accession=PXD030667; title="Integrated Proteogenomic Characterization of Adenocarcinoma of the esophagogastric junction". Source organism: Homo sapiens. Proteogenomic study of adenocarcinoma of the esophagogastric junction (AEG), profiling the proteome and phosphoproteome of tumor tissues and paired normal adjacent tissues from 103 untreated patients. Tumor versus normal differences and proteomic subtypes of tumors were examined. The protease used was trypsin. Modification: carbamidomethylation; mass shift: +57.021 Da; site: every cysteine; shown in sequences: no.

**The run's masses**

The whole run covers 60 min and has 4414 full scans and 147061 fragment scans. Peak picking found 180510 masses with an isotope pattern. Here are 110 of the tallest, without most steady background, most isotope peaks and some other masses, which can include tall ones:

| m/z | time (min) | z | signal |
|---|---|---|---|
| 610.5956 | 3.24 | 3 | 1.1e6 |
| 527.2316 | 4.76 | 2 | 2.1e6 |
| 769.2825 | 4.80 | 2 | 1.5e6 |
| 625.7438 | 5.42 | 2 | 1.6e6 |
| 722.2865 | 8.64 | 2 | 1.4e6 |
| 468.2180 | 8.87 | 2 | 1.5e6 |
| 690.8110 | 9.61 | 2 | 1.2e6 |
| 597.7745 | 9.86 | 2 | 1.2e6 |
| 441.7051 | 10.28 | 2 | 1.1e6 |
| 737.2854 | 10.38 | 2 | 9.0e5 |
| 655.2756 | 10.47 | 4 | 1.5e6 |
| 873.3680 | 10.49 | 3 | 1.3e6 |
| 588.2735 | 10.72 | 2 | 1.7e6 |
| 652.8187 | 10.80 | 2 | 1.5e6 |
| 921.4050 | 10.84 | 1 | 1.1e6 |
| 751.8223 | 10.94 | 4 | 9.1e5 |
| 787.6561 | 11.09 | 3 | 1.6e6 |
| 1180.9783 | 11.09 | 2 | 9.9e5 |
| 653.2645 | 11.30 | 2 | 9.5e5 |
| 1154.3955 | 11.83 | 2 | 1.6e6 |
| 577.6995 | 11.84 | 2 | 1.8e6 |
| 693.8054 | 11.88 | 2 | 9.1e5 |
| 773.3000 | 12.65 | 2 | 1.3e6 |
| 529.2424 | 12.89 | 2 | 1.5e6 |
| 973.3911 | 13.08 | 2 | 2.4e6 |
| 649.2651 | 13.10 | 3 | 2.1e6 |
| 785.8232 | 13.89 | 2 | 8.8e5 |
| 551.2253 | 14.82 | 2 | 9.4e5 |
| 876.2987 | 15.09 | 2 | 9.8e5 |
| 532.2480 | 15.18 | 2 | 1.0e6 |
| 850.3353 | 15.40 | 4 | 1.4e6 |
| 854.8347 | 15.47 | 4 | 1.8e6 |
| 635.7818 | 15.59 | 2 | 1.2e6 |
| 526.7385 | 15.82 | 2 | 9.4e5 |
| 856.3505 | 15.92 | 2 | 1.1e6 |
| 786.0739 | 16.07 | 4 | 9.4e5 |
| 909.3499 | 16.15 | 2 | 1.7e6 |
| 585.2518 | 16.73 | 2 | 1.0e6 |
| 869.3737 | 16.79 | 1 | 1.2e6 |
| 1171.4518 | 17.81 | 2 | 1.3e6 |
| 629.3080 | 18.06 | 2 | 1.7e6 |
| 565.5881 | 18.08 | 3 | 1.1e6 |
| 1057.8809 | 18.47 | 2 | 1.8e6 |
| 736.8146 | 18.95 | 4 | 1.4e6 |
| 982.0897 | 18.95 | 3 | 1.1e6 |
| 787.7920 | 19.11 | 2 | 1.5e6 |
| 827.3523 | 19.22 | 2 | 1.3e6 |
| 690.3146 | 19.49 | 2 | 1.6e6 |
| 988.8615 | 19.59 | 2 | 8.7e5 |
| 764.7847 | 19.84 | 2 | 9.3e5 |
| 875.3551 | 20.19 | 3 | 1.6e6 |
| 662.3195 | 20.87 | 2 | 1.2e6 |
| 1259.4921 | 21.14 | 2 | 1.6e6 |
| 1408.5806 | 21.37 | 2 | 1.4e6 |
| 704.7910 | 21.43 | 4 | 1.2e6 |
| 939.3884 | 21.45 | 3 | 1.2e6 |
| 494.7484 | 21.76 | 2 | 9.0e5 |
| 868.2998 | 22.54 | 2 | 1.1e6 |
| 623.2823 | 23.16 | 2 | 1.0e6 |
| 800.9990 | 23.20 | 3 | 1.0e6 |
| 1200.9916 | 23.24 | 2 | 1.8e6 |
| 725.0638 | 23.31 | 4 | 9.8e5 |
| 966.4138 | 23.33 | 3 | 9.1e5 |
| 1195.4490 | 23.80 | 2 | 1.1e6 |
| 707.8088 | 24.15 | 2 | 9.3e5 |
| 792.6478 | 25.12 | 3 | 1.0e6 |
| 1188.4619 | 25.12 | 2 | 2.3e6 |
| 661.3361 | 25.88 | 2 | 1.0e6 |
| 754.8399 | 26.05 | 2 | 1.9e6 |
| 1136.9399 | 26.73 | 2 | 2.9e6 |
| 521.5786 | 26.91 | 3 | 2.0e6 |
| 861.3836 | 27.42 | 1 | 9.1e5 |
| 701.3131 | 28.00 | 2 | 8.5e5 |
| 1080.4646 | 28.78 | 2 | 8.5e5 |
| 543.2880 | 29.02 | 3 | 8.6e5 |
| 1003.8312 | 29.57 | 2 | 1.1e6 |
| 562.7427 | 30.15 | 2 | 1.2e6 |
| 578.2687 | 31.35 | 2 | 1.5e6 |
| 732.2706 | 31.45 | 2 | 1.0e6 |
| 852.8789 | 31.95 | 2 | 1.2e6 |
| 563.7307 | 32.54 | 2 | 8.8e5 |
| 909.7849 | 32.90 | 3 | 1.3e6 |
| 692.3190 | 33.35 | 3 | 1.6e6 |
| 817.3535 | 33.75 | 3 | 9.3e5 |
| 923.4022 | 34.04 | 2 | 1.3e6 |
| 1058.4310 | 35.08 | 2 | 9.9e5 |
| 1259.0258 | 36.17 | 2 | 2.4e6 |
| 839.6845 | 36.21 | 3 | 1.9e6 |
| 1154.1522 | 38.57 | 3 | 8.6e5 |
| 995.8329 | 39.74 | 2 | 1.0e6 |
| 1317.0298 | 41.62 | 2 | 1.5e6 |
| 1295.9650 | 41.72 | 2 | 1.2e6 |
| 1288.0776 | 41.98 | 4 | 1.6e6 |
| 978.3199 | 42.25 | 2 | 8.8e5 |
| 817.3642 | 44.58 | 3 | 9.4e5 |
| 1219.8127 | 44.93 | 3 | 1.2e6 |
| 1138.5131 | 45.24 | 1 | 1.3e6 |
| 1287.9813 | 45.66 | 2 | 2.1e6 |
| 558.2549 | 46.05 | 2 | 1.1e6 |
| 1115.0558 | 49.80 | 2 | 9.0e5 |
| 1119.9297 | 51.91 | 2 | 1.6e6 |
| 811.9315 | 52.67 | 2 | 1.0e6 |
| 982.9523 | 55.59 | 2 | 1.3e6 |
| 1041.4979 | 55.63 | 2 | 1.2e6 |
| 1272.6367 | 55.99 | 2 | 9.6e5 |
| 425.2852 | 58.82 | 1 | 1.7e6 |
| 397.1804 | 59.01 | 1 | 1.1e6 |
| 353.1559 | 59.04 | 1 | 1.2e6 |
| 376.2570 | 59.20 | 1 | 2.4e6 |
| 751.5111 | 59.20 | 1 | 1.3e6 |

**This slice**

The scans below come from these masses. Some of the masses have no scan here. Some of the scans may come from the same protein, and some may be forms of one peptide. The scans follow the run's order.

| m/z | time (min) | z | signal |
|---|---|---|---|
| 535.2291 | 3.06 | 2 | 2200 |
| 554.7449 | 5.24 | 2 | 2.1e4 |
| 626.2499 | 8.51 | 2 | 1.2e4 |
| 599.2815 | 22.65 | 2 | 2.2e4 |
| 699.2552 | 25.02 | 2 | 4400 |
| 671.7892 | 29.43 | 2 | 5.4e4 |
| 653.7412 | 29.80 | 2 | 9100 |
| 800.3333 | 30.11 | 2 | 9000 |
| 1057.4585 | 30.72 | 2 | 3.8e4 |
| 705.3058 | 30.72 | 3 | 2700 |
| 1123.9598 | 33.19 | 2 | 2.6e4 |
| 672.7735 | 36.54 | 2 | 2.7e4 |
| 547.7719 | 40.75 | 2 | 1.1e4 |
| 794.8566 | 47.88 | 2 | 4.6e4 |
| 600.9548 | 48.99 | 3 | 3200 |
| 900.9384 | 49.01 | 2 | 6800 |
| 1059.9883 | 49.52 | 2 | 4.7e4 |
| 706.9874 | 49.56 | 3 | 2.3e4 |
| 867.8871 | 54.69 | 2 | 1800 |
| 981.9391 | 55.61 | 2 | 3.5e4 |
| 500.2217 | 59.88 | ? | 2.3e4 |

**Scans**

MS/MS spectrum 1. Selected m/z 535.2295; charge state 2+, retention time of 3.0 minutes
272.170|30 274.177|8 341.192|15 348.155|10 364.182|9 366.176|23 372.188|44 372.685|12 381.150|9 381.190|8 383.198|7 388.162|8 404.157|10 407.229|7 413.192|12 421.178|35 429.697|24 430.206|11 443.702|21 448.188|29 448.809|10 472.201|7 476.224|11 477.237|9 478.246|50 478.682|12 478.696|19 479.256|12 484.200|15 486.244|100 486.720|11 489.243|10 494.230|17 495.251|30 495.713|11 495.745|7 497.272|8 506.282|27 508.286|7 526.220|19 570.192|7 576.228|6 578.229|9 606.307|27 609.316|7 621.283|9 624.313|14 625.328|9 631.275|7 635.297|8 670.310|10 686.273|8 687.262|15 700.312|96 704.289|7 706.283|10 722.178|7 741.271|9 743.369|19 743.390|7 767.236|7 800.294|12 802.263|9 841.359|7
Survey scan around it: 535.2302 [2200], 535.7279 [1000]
Identified fragments:
y2	272.170
y4	576.228
y5	704.289
y6	841.359
y6^2+	421.178
y7^2+	478.696
b3	366.176
b4	494.230
y3-H3PO4	341.192
y4-H3PO4	478.246
y5-H3PO4	606.307
y5-H2O	686.273
y5-NH3	687.262
y6-H3PO4	743.369
y6-H3PO4^2+	372.188
y7-H3PO4^2+	429.697
b4-H2O	476.224
b6-H3PO4	700.312
p-H3PO4^2+	486.244
p-H2O^2+	526.220
DHQ internal	381.150
Potential peptides:
1) LDHQHS[Phospho]PR: very high
From: FYVE, RhoGEF and PH domain-containing protein 6 (FGD6, Q6ZV73)

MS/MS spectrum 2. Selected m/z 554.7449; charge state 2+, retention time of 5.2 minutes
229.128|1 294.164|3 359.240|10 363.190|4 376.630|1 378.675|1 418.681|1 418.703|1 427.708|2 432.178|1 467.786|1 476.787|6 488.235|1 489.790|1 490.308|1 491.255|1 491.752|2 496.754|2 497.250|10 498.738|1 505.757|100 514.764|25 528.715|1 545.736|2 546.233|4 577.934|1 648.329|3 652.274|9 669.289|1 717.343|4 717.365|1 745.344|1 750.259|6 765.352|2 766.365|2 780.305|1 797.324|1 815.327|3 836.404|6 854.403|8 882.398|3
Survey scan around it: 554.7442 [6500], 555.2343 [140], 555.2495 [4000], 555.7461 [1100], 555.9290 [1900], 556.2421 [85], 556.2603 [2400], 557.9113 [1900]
Identified fragments:
y3	359.240
y6	648.329
y7	815.327
b2	294.164
b6	750.259
b7^2+	432.178
y2-NH3	229.128
y7-H3PO4	717.343
y7-H2O	797.324
y8-H3PO4	854.403
y8-H3PO4^2+	427.708
b3-H3PO4	363.190
b6-H3PO4	652.274
b7-H3PO4	765.352
b8-H3PO4	836.404
b8-H3PO4^2+	418.703
p-H3PO4^2+	505.757
p-H2O^2+	545.736
p-NH3^2+	546.233
Potential peptides:
1) RHS[Phospho]SSDLAR: high
From: Arf-GAP with Rho-GAP domain, ANK repeat and PH domain-containing protein 3 (ARAP3, Q8WWN8)

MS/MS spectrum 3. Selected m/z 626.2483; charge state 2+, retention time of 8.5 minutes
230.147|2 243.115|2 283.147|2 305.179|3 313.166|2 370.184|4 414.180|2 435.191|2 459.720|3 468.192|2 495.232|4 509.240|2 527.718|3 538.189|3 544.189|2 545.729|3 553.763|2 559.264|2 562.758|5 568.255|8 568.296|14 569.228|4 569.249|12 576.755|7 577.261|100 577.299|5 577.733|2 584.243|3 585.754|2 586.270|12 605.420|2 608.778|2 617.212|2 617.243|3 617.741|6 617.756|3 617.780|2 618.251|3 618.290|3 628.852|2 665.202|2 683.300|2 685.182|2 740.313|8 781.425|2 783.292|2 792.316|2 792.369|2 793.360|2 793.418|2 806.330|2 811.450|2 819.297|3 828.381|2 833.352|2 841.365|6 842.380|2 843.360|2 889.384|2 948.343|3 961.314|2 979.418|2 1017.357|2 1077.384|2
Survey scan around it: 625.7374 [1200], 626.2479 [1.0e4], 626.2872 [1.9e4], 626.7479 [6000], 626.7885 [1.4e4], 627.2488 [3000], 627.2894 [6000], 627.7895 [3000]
Identified fragments:
y5	683.300
y6	740.313
y7	841.365
b7	819.297
b8	948.343
b9	1077.384
b3-H3PO4	313.166
b9-H3PO4	979.418
p-H3PO4^2+	577.261
p-H2O^2+	617.243
p-NH3^2+	617.741
Potential peptides:
1) RSS[Phospho]TGSYEER: low
2) RS[Phospho]STGSYEER: low
Same sequence; the site is what is uncertain.
From: Fasciculation and elongation protein zeta-2 (FEZ2, Q9UHY8)

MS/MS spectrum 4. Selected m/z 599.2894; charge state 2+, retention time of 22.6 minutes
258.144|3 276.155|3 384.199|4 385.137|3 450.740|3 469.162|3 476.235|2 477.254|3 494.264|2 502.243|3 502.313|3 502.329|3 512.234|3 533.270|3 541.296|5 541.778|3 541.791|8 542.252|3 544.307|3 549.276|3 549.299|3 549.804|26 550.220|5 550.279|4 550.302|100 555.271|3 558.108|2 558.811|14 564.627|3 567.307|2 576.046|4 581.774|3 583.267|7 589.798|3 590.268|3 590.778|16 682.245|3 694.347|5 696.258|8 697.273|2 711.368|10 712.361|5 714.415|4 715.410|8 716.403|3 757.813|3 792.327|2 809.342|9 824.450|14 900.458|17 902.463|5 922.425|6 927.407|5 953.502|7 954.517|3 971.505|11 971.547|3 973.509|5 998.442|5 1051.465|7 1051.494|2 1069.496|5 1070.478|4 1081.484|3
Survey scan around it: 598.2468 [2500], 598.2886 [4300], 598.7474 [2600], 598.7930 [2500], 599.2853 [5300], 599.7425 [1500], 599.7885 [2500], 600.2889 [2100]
Identified fragments:
y2	276.155
y7	927.407
y8	998.442
b6	696.258
b7	809.342
b8	922.425
b9	1051.465
y2-H2O	258.144
y8-H3PO4	900.458
y8-H3PO4^2+	450.740
y9-H3PO4	971.505
b7-H3PO4	711.368
b8-H3PO4	824.450
b9-H3PO4^2+	477.254
p-H3PO4^2+	550.302
p-NH3^2+	590.778
Potential peptides:
1) KAAS[Phospho]EELLEK: very high
From: FYVE, RhoGEF and PH domain-containing protein 6 (FGD6, Q6ZV73)

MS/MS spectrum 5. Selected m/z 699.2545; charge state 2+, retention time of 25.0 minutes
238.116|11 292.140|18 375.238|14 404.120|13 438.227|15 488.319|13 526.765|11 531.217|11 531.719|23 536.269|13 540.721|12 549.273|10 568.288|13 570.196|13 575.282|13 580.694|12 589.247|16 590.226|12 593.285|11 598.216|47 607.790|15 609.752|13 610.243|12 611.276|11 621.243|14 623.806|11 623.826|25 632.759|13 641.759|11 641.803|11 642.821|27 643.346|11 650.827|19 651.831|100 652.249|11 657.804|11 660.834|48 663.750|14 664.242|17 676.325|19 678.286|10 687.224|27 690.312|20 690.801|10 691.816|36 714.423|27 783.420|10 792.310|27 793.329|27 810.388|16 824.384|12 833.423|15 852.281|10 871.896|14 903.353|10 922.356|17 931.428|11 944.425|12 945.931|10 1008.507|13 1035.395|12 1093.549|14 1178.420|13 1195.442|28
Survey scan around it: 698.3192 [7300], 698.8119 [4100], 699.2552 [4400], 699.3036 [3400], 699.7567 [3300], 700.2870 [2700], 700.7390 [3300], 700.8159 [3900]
Identified fragments:
y4	590.226
y6	792.310
y8	1035.395
y9	1195.442
y9^2+	598.216
y10^2+	663.750
y5-H3PO4	593.285
y7-H2O	903.353
y9-NH3	1178.420
Potential peptides:
1) AMCNETTS[Phospho]FEK: high
2) AMCNETT[Phospho]SFEK: very low
Same sequence; the site is what is uncertain.
From: FYVE, RhoGEF and PH domain-containing protein 6 (FGD6, Q6ZV73)

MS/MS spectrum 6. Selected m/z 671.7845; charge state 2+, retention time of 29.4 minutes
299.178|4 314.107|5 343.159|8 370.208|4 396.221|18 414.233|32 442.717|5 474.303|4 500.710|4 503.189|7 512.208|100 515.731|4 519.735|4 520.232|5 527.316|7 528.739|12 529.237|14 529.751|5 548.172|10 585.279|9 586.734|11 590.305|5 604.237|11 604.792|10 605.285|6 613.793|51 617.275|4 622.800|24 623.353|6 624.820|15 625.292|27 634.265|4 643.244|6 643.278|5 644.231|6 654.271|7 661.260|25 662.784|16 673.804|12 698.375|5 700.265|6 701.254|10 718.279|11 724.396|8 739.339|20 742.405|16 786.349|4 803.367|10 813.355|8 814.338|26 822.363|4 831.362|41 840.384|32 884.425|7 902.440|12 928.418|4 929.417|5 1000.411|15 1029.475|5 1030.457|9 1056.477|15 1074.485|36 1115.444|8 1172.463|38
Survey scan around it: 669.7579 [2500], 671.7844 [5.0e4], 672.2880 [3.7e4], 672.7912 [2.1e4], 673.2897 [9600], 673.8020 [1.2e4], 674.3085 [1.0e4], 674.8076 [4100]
Identified fragments:
y2	314.107
y4	512.208
y5	625.292
y6	739.339
y7	840.384
y8	1000.411
y8^2+	500.710
y9	1115.444
y10	1172.463
y10^2+	586.734
y11^2+	643.278
b4	343.159
b5	503.189
b6	604.237
b7	718.279
b8	831.362
b9	928.418
b10	1029.475
y4-H3PO4	414.233
y5-H3PO4	527.316
y7-H3PO4	742.405
y7-H2O	822.363
y8-H3PO4	902.440
y10-H3PO4	1074.485
y11-H2O^2+	634.265
b7-H2O	700.265
b7-NH3	701.254
b8-H2O	813.355
b8-NH3	814.338
a8	803.367
p-H3PO4^2+	622.800
p-H2O^2+	662.784
Potential peptides:
1) GIGDCTNLPTS[Phospho]K: high
2) GIGDCTNLPT[Phospho]SK: very low
Same sequence; the site is what is uncertain.
From: Sulfide:quinone oxidoreductase, mitochondrial (SQOR, Q9Y6N5)

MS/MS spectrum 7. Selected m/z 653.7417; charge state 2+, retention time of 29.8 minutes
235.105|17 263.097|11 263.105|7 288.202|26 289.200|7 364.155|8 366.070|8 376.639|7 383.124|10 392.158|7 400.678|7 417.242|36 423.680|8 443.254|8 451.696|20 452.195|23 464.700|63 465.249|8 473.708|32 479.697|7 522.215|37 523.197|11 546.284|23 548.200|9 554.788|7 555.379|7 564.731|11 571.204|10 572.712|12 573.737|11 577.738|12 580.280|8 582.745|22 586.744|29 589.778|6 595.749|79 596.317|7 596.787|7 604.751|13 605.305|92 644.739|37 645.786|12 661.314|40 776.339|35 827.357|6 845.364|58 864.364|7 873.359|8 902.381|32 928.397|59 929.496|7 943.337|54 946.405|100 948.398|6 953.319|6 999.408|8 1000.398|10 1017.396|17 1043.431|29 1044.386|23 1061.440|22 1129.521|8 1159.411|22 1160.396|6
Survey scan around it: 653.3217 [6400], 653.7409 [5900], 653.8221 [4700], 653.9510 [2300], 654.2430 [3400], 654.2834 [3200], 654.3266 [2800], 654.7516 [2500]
Identified fragments:
y2	288.202
y3	417.242
y4	546.284
y5	661.314
y6	776.339
y7	943.337
y8	1044.386
y9	1159.411
b2	263.105
y7-H3PO4	845.364
y8-H3PO4	946.405
y8-H3PO4^2+	473.708
y9-H3PO4	1061.440
y9-H2O^2+	571.204
b5-H3PO4	548.200
a2	235.105
p-H3PO4^2+	604.751
p-H2O^2+	644.739
Potential peptides:
1) FDTS[Phospho]DDEELR: very high
From: Fasciculation and elongation protein zeta-2 (FEZ2, Q9UHY8)

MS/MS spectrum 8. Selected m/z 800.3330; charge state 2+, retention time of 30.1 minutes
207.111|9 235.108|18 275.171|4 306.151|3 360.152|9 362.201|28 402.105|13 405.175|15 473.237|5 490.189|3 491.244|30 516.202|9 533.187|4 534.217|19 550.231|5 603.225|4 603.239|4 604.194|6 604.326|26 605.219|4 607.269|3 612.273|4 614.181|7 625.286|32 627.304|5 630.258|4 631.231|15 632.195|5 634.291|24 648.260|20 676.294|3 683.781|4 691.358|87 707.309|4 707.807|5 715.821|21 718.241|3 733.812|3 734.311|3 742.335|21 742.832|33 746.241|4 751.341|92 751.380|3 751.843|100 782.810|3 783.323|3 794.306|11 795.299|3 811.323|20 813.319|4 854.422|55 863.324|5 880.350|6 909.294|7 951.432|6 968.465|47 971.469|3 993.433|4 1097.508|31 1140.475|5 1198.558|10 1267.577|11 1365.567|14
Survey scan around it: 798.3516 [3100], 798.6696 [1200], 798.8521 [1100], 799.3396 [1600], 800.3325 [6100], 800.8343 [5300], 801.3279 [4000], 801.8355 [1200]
Identified fragments:
y2	275.171
y3	362.201
y4	491.244
y5	604.326
y6	691.358
y7	854.422
y8	968.465
y9	1097.508
y10	1198.558
y11	1365.567
b2	235.108
b3	402.105
b5	632.195
b6	746.241
b7	909.294
y4-H2O	473.237
y8-NH3	951.432
y11-H3PO4	1267.577
y11-H3PO4^2+	634.291
y12-H3PO4^2+	715.821
b4-H3PO4	405.175
b5-H3PO4	534.217
b5-H2O	614.181
b6-H3PO4	648.260
b7-H3PO4	811.323
b10-H3PO4	1140.475
a2	207.111
a6	718.241
p-H3PO4^2+	751.341
p-H3PO4^2+ isotope	751.843
Potential peptides:
1) AYS[Phospho]TENYSLESQK: very high
From: FYVE, RhoGEF and PH domain-containing protein 6 (FGD6, Q6ZV73)

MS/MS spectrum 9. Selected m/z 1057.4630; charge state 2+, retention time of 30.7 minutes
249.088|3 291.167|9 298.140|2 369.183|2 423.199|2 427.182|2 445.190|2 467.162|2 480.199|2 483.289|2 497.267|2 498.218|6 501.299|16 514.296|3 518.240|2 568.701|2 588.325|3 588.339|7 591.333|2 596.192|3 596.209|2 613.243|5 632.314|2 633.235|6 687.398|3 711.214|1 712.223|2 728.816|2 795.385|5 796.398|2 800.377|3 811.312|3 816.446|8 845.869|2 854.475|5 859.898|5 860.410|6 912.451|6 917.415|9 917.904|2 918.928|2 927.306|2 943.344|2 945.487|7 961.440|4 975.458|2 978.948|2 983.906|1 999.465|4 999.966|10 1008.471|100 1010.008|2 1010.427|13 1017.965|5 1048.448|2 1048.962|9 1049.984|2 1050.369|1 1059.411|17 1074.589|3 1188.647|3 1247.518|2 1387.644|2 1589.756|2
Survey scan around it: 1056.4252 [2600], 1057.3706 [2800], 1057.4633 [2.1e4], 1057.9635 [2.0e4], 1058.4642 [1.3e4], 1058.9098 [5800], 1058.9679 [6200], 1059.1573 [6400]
Identified fragments:
y3	291.167
y5	501.299
y6	588.339
y7	687.398
y8	816.446
y9	945.487
y15	1589.756
y15^2+	795.385
y16^2+	859.898
y17^2+	917.415
b5	596.192
b6	711.214
b8	927.306
y5-H2O	483.289
b3-H3PO4	298.140
b4-H3PO4	427.182
b5-H3PO4	498.218
b6-H3PO4	613.243
b9-H3PO4	943.344
p-H3PO4^2+	1008.471
p-H2O^2+	1048.448
p-NH3^2+	1048.962
EEVS internal	445.190
Potential peptides:
1) S[Phospho]LDEADSENKEEVSPLGSK: very high
From: FYVE, RhoGEF and PH domain-containing protein 6 (FGD6, Q6ZV73)

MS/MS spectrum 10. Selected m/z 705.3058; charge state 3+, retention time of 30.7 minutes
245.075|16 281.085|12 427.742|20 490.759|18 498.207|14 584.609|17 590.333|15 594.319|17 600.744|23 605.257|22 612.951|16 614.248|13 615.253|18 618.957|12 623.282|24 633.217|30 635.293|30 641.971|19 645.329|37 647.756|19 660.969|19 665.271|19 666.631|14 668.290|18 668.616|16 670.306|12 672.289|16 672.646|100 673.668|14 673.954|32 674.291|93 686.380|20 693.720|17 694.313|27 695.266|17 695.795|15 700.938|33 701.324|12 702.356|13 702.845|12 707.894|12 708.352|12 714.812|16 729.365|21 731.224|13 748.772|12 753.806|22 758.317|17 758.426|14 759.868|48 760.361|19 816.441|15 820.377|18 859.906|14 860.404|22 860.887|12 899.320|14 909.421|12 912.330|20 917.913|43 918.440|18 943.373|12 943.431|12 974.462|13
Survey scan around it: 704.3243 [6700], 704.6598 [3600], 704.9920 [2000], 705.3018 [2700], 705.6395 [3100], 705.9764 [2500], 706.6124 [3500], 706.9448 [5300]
Identified fragments:
y8	816.441
y11^2+	594.319
y13^2+	702.356
y14^2+	759.868
y16^2+	859.906
b2	281.085
b9-H3PO4	943.373
b11-H3PO4^2+	600.744
b12-H3PO4^2+	665.271
b13-H3PO4^2+	714.812
b14-H3PO4^2+	758.317
p-H3PO4^3+	672.646
y16^2+ isotope	860.404
Potential peptides:
1) S[Phospho]LDEADSENKEEVSPLGSK: very high
From: FYVE, RhoGEF and PH domain-containing protein 6 (FGD6, Q6ZV73)

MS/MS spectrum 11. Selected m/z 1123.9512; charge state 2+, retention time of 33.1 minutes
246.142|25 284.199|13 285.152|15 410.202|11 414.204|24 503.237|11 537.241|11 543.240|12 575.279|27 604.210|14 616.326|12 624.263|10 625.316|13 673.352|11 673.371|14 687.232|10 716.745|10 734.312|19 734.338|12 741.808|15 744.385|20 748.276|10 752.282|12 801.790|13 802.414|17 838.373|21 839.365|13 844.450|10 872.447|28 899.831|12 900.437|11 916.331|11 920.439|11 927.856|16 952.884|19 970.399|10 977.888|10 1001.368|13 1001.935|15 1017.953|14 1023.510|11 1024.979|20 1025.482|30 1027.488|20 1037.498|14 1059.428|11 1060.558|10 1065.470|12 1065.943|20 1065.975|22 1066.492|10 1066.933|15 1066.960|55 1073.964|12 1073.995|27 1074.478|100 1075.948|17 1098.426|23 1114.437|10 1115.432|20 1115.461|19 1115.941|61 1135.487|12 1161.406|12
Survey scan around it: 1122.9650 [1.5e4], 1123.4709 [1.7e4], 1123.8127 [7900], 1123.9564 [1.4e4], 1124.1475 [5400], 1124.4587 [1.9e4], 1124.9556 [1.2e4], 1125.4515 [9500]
Identified fragments:
y2	246.142
y7	734.338
b7	616.326
b8	673.352
b9	744.385
b11	872.447
y4-NH3	414.204
y5-NH3	543.240
a11	844.450
p-NH3^2+	1115.432
Potential peptides:
1) ITGLSSGGAGAS[Phospho]DDEDSSEGQVQ: low
2) ITGLSSGGAGASDDEDSS[Phospho]EGQVQ: very low
3) ITGLSSGGAGASDDEDS[Phospho]SEGQVQ: very low
Same sequence; the site is what is uncertain.
From: WD and tetratricopeptide repeats protein 1 (WDTC1, Q8N5D0)

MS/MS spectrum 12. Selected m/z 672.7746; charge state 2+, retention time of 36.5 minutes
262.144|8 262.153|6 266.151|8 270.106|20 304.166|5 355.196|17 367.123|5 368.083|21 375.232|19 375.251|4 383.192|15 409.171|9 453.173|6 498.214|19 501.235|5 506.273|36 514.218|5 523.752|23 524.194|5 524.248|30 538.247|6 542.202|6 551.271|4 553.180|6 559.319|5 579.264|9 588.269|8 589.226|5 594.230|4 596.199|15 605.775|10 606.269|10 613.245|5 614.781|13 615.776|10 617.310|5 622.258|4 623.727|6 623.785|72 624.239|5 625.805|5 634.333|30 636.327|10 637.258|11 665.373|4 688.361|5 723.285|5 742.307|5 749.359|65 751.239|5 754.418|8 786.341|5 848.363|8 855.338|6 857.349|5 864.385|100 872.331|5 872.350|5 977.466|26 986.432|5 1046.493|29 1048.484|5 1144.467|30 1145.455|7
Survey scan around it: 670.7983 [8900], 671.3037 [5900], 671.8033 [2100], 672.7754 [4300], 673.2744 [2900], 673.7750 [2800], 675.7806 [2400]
Identified fragments:
y2	262.153
y3	375.232
y4	506.273
y5	634.333
y6	749.359
y7	864.385
y8	977.466
y9	1144.467
y10^2+	637.258
b3	368.083
b5	596.199
y5-NH3	617.310
y9-H3PO4	1046.493
y9-H3PO4^2+	523.752
y10-H3PO4^2+	588.269
b3-H3PO4	270.106
b4-H3PO4	383.192
b5-H3PO4	498.214
b6-H3PO4	613.245
b8-H3PO4	872.350
p-H3PO4^2+	623.785
Potential peptides:
1) AES[Phospho]LDDQMLSR: very high
From: FYVE, RhoGEF and PH domain-containing protein 6 (FGD6, Q6ZV73)

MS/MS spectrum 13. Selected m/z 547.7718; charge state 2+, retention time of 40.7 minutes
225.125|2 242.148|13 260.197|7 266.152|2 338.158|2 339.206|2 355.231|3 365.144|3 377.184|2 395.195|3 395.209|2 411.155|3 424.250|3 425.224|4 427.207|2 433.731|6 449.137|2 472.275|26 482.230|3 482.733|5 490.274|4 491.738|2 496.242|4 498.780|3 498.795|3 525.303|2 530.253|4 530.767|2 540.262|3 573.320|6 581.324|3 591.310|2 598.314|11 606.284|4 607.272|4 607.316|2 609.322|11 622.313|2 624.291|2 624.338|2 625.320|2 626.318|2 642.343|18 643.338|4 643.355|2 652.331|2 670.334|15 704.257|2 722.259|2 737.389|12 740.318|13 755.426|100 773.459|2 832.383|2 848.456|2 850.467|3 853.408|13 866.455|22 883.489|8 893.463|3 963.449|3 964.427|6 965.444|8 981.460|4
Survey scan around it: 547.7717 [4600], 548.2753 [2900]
Identified fragments:
y2	260.197
y4	472.275
y5	573.320
y6	740.318
y7	853.408
y7^2+	427.207
y8	981.460
b2	242.148
b3	355.231
y6-H3PO4	642.343
y7-H3PO4	755.426
y8-H3PO4	883.489
y8-H2O	963.449
y8-NH3	964.427
y8-H2O^2+	482.230
b2-NH3	225.125
b4-H3PO4	424.250
b5-H3PO4	525.303
b8-H3PO4	850.467
p-H3PO4^2+	498.780
Potential peptides:
1) LQIS[Phospho]TPDIK: very high
From: Interferon regulatory factor 6 (IRF6, O14896)

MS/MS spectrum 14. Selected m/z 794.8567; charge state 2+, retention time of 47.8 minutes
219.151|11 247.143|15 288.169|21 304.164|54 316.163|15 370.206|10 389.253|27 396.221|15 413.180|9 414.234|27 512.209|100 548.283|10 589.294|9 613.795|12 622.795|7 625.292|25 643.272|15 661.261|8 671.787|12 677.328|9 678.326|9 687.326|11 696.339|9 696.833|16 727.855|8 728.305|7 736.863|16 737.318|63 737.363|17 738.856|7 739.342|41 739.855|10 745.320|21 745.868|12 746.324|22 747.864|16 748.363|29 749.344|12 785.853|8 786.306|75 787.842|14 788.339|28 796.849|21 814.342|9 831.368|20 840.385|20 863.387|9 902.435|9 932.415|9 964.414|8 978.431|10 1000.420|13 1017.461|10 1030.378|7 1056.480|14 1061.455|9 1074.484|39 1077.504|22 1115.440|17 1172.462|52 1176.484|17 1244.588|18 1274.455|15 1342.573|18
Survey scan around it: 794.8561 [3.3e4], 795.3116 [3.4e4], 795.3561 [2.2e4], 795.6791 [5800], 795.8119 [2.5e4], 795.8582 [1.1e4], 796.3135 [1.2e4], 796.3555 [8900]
Compared with scan 6, this peptide measures about 246.14 Da heavier. Shared peaks include scan 6's y4, y5, y6, y7, y8, y9, y10 and y11^2+. Shifted by that mass: scan 6's b4 to 589.294 (b6 here), b7 to 964.414 (b9 here), b8 to 1077.504 (b10 here).
Identified fragments:
y4	512.209
y5	625.292
y6	739.342
y7	840.385
y8	1000.420
y9	1115.440
y10	1172.462
y11^2+	643.272
y12	1342.573
y12^2+	671.787
y13^2+	745.320
b2	247.143
b3	304.164
b6	589.294
b9	964.414
b10	1077.504
y4-H3PO4	414.234
y8-H3PO4	902.435
y9-H3PO4	1017.461
y10-H3PO4	1074.484
y12-H3PO4	1244.588
y12-H3PO4^2+	622.795
y13-H3PO4^2+	696.339
a2	219.151
p-H3PO4^2+	745.868
p-H2O^2+	785.853
Potential peptides:
1) VFGIGDCTNLPTS[Phospho]K: moderate
2) VFGIGDCTNLPT[Phospho]SK: very low
Same sequence; the site is what is uncertain.
From: Sulfide:quinone oxidoreductase, mitochondrial (SQOR, Q9Y6N5)

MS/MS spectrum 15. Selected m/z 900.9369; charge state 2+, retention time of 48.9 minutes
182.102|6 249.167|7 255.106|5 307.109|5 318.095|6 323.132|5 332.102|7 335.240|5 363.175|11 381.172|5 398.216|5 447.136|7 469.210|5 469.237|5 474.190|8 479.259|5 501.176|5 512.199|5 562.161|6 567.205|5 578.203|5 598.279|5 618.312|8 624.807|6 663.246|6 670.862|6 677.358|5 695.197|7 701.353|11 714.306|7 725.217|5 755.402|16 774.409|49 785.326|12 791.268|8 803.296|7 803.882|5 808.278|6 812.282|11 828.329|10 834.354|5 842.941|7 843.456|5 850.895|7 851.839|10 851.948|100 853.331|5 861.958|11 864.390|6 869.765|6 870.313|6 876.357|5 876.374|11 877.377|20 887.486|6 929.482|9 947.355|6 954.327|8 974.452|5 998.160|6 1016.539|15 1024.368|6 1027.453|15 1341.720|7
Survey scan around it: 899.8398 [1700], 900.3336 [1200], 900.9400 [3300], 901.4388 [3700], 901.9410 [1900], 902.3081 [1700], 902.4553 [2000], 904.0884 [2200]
Identified fragments:
y5	677.358
y6	774.409
y7	887.486
y8	1016.539
y11^2+	670.862
y13^2+	803.882
b7	785.326
b9	1027.453
b4-H3PO4	363.175
b9-H3PO4	929.482
p-H3PO4^2+	851.948
Potential peptides:
1) GHVS[Phospho]PQVELPPYLER: high
From: WD and tetratricopeptide repeats protein 1 (WDTC1, Q8N5D0)

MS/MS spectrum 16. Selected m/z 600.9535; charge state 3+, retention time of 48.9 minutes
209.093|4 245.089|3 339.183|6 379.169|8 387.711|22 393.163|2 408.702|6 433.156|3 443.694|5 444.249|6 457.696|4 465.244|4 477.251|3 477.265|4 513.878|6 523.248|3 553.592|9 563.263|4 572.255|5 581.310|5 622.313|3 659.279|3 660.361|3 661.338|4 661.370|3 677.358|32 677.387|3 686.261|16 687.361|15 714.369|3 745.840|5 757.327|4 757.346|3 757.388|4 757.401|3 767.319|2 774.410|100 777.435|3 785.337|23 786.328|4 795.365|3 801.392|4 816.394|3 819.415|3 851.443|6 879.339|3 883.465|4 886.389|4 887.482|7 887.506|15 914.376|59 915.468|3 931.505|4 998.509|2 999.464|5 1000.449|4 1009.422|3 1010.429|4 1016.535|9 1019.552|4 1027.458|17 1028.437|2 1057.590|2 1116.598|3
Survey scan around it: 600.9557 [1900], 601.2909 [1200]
The same neutral mass as scan 15, in a different charge state and at about the same time. Recurring here: scan 15's b7, b9, y5, y6, y7 and y8.
Identified fragments:
y5	677.358
y5^2+	339.183
y6	774.410
y6^2+	387.711
y7	887.506
y7^2+	444.249
y8	1016.535
b6	686.261
b7	785.337
b7^2+	393.163
b8	914.376
b8^2+	457.696
b9	1027.458
y6-NH3	757.388
y8-H2O	998.509
y12-NH3^2+	745.840
y13-NH3^2+	795.365
b7-H3PO4	687.361
b7-H2O	767.319
b8-H3PO4	816.394
b8-H3PO4^2+	408.702
b9-NH3	1010.429
b9-H3PO4^2+	465.244
a9	999.464
Potential peptides:
1) GHVS[Phospho]PQVELPPYLER: high
From: WD and tetratricopeptide repeats protein 1 (WDTC1, Q8N5D0)

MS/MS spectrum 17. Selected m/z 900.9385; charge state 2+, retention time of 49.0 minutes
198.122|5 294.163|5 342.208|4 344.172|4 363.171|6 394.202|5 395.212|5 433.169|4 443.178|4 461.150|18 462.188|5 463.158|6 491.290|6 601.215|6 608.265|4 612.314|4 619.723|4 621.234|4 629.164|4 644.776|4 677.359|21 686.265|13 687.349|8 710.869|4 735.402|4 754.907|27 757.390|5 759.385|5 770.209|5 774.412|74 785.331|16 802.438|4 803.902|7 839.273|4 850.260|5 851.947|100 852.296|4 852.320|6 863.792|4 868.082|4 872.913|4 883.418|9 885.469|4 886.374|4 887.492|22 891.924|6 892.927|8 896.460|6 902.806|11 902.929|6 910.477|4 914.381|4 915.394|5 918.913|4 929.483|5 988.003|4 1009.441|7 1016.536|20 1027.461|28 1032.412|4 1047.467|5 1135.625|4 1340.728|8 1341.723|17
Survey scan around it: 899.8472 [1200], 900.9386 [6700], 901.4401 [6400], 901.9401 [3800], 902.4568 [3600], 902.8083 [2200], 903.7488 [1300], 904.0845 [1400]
Same precursor as scan 15 and at about the same time. The peaks in common include that scan's b7, b9, y5, y6, y7 and y8.
Identified fragments:
y5	677.359
y6	774.412
y7	887.492
y8	1016.536
y11	1340.728
y13^2+	803.902
b4	461.150
b6	686.265
b7	785.331
b8	914.381
b9	1027.461
y6-NH3	757.390
y13-H3PO4^2+	754.907
b4-H3PO4	363.171
b7-H3PO4	687.349
b9-H3PO4	929.483
b9-H2O	1009.441
a8	886.374
p-H3PO4^2+	851.947
p-H2O^2+	891.924
Potential peptides:
1) GHVS[Phospho]PQVELPPYLER: very high
From: WD and tetratricopeptide repeats protein 1 (WDTC1, Q8N5D0)

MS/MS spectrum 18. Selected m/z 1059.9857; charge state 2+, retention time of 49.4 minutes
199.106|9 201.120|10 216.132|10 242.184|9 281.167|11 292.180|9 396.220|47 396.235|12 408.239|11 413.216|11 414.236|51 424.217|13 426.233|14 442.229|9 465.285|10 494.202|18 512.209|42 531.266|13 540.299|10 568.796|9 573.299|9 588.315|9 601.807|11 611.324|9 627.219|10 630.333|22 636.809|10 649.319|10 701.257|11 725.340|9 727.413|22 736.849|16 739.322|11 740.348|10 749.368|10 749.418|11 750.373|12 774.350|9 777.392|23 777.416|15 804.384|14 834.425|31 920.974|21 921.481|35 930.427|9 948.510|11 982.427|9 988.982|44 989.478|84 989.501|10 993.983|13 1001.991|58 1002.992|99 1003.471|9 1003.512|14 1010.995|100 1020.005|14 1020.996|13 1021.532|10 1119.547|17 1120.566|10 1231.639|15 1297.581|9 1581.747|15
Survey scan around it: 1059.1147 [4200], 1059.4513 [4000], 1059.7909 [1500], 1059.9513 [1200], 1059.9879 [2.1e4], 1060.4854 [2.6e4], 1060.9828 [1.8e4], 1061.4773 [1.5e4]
Identified fragments:
y4	512.209
b4	531.266
b5	630.333
b7	834.425
b10	1119.547
b14^2+	804.384
y2-H3PO4	216.132
y4-H3PO4	414.236
y4-H2O	494.202
b13-NH3^2+	739.322
a2	292.180
p-H3PO4^2+	1010.995
TNLP internal	426.233
Potential peptides:
1) RYPNVFGIGDCTNLPTS[Phospho]K: high
From: Sulfide:quinone oxidoreductase, mitochondrial (SQOR, Q9Y6N5)

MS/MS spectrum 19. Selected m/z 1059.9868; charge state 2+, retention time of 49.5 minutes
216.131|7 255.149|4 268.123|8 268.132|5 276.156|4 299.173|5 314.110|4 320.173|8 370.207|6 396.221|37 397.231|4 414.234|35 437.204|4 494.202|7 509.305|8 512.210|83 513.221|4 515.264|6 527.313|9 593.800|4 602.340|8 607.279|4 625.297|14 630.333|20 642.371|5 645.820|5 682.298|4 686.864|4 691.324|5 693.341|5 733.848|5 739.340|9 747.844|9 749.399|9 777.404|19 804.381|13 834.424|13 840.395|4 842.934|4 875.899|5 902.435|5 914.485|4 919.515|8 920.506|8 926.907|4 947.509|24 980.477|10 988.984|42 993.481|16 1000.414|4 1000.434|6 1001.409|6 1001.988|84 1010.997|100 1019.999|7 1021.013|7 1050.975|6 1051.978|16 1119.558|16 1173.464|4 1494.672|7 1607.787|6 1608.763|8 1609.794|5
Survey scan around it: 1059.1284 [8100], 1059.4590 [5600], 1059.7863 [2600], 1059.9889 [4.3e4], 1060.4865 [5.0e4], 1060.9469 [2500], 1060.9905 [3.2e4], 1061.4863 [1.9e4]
The same precursor as scan 18 and at about the same time. Recurring here: that scan's b5, b7, b10, b14^2+ and y4.
Identified fragments:
y2	314.110
y4	512.210
y5	625.297
y6	739.340
y7	840.395
y8	1000.414
b2	320.173
b5	630.333
b6	777.404
b7	834.424
b8	947.509
b10	1119.558
b13	1494.672
b13^2+	747.844
b14	1607.787
b14^2+	804.381
y2-H3PO4	216.131
y4-H3PO4	414.234
y4-H2O	494.202
y5-H3PO4	527.313
y5-H2O	607.279
y8-H3PO4	902.435
b12-NH3^2+	682.298
a5	602.340
a8	919.515
p-H3PO4^2+	1010.997
p-H2O^2+	1050.975
PNVFG internal	515.264
Potential peptides:
1) RYPNVFGIGDCTNLPTS[Phospho]K: very high
From: Sulfide:quinone oxidoreductase, mitochondrial (SQOR, Q9Y6N5)

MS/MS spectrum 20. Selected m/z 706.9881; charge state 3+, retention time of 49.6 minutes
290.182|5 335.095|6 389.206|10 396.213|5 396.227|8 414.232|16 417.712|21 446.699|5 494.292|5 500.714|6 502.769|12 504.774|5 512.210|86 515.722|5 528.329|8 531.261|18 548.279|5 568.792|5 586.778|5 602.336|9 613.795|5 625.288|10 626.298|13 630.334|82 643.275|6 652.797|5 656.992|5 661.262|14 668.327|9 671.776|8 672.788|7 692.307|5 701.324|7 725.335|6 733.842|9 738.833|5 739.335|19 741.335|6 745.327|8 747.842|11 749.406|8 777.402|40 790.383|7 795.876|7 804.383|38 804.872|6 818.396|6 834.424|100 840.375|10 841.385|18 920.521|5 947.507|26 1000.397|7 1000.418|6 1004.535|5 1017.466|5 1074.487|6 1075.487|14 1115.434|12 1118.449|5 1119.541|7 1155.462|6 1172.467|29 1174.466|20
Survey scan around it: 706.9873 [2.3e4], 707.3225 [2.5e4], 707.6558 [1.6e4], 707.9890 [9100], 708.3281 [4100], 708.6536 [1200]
Same neutral mass as scan 18, in a different charge state and at about the same time. Shared peaks include that scan's b4, b5, b7, b10, b14^2+ and y4.
Identified fragments:
y4	512.210
y5	625.288
y6	739.335
y7	840.375
y8	1000.418
y8^2+	500.714
y9	1115.434
y10	1172.467
y11^2+	643.275
y13^2+	745.327
b4	531.261
b5	630.334
b6	777.402
b6^2+	389.206
b7	834.424
b7^2+	417.712
b8	947.507
b9	1004.535
b9^2+	502.769
b10	1119.541
b13^2+	747.842
b14^2+	804.383
y4-H3PO4	414.232
y9-H3PO4	1017.466
y10-H3PO4	1074.487
y10-NH3	1155.462
b13-H2O^2+	738.833
b14-NH3^2+	795.876
a5	602.336
a6	749.406
p-NH3^3+	701.324
Potential peptides:
1) RYPNVFGIGDCTNLPTS[Phospho]K: high
2) RYPNVFGIGDCTNLPT[Phospho]SK: very low
Same sequence; the site is what is uncertain.
From: Sulfide:quinone oxidoreductase, mitochondrial (SQOR, Q9Y6N5)

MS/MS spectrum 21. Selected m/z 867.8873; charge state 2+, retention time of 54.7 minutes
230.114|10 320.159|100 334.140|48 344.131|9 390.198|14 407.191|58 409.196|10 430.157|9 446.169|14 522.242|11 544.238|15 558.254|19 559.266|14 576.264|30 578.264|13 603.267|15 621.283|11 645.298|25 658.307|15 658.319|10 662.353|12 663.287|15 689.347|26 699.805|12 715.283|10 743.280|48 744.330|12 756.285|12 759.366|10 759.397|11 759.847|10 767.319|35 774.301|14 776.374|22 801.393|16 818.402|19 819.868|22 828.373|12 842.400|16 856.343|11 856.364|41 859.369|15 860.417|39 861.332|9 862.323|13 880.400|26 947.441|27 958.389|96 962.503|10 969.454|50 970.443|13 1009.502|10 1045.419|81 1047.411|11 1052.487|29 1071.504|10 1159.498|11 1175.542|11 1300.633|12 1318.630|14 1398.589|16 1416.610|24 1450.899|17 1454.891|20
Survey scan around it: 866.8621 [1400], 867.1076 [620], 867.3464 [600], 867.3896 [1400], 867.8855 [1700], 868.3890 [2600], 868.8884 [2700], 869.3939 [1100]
Identified fragments:
y6	774.301
y7	861.332
y8	958.389
y9	1045.419
b3	390.198
b5	576.264
b6	689.347
b7	776.374
y6-H2O	756.285
y8-H3PO4	860.417
y9-H3PO4	947.441
y11-H3PO4	1175.542
b5-H2O	558.254
p-H3PO4^2+	818.402
FAD internal	334.140
Potential peptides:
1) IEFADLSPSPSS[Phospho]FEK isolated at M+1: moderate
2) IEFADLSPSPS[Phospho]SFEK isolated at M+1: very low
Same sequence; the site is what is uncertain.
From: FYVE, RhoGEF and PH domain-containing protein 6 (FGD6, Q6ZV73)

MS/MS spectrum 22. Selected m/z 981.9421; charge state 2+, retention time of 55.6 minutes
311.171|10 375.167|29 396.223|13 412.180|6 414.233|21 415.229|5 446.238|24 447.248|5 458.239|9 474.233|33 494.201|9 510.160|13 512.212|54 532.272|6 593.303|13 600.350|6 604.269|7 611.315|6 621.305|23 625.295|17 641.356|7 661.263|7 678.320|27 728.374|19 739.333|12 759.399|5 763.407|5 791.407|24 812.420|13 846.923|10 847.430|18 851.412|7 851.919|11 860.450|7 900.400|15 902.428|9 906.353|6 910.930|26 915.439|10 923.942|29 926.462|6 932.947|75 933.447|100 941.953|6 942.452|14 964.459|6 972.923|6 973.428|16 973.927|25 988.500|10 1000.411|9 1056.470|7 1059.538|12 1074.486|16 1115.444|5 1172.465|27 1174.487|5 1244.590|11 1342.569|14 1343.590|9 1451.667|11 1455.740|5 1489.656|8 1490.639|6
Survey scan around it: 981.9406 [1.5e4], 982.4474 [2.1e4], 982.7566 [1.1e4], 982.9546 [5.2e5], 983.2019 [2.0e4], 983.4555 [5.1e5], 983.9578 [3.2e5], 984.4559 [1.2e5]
Against scan 20, the neutral mass is about 156.07 Da lighter. Shared peaks include that scan's y4, y5, y6, y8, y9 and y10.
Identified fragments:
y4	512.212
y5	625.295
y6	739.333
y8	1000.411
y9	1115.444
y10	1172.465
y12	1342.569
y13	1489.656
y16^2+	900.400
b3	375.167
b4	474.233
b5	621.305
b6	678.320
b7	791.407
b13	1451.667
y4-H3PO4	414.233
y4-H2O	494.201
y6-H3PO4	641.356
y8-H3PO4	902.428
y10-H3PO4	1074.486
y12-H3PO4	1244.590
y16-H3PO4^2+	851.412
b5-NH3	604.269
a4	446.238
p-H3PO4^2+	932.947
p-H2O^2+	972.923
p-NH3^2+	973.428
PNV internal	311.171
PNVF internal	458.239
y16-H3PO4^2+ isotope	851.919
p-H3PO4^2+ isotope	933.447
p-NH3^2+ isotope	973.927
Potential peptides:
1) YPNVFGIGDCTNLPTS[Phospho]K: high
2) YPNVFGIGDCTNLPT[Phospho]SK: very low
Same sequence; the site is what is uncertain.
From: Sulfide:quinone oxidoreductase, mitochondrial (SQOR, Q9Y6N5)

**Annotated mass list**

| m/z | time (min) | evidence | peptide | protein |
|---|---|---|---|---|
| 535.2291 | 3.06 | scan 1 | LDHQHS[Phospho]PR | FGD6 |
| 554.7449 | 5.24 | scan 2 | RHS[Phospho]SSDLAR | ARAP3 |
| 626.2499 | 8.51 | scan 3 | RSS[Phospho]TGSYEER (site uncertain) | FEZ2 |
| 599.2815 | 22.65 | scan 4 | KAAS[Phospho]EELLEK | FGD6 |
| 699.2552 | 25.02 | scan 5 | AMCNETTS[Phospho]FEK (site uncertain) | FGD6 |
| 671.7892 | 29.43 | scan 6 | GIGDCTNLPTS[Phospho]K (site uncertain) | SQOR |
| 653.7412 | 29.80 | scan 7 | FDTS[Phospho]DDEELR | FEZ2 |
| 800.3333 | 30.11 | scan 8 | AYS[Phospho]TENYSLESQK | FGD6 |
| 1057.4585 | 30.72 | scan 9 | S[Phospho]LDEADSENKEEVSPLGSK | FGD6 |
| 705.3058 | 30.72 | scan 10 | S[Phospho]LDEADSENKEEVSPLGSK | FGD6 |
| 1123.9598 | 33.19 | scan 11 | ITGLSSGGAGAS[Phospho]DDEDSSEGQVQ (site uncertain) | WDTC1 |
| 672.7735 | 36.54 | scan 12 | AES[Phospho]LDDQMLSR | FGD6 |
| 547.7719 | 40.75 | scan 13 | LQIS[Phospho]TPDIK | IRF6 |
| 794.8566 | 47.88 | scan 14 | VFGIGDCTNLPTS[Phospho]K (site uncertain) | SQOR |
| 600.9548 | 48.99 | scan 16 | GHVS[Phospho]PQVELPPYLER | WDTC1 |
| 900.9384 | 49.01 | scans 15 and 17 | GHVS[Phospho]PQVELPPYLER | WDTC1 |
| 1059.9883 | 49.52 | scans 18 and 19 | RYPNVFGIGDCTNLPTS[Phospho]K | SQOR |
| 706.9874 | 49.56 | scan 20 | RYPNVFGIGDCTNLPTS[Phospho]K (site uncertain) | SQOR |
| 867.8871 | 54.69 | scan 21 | IEFADLSPSPSS[Phospho]FEK isolated at M+1 (site uncertain) | FGD6 |
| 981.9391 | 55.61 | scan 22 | YPNVFGIGDCTNLPTS[Phospho]K (site uncertain) | SQOR |
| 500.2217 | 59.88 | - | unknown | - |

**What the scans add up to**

- Scans 1, 4, 5, 8, 9, 10, 12 and 21: 7 peptides of FYVE, RhoGEF and PH domain-containing protein 6 (FGD6, Q6ZV73). These scans cover residues 220-234, 403-413, 512-521, 690-702, 719-729, 1197-1215 and 1283-1290 of its 1430 residues.
- Scans 3 and 7: 2 peptides of Fasciculation and elongation protein zeta-2 (FEZ2, Q9UHY8). These scans cover residues 132-141 and 203-212 of its 353 residues.
- Scans 6, 14, 18, 19, 20 and 22: 4 peptides of Sulfide:quinone oxidoreductase, mitochondrial (SQOR, Q9Y6N5). These scans cover residues 327-344 of its 450 residues.
- Scans 11, 15, 16 and 17: 2 peptides of WD and tetratricopeptide repeats protein 1 (WDTC1, Q8N5D0). These scans cover residues 350-364 and 651-673 of its 677 residues.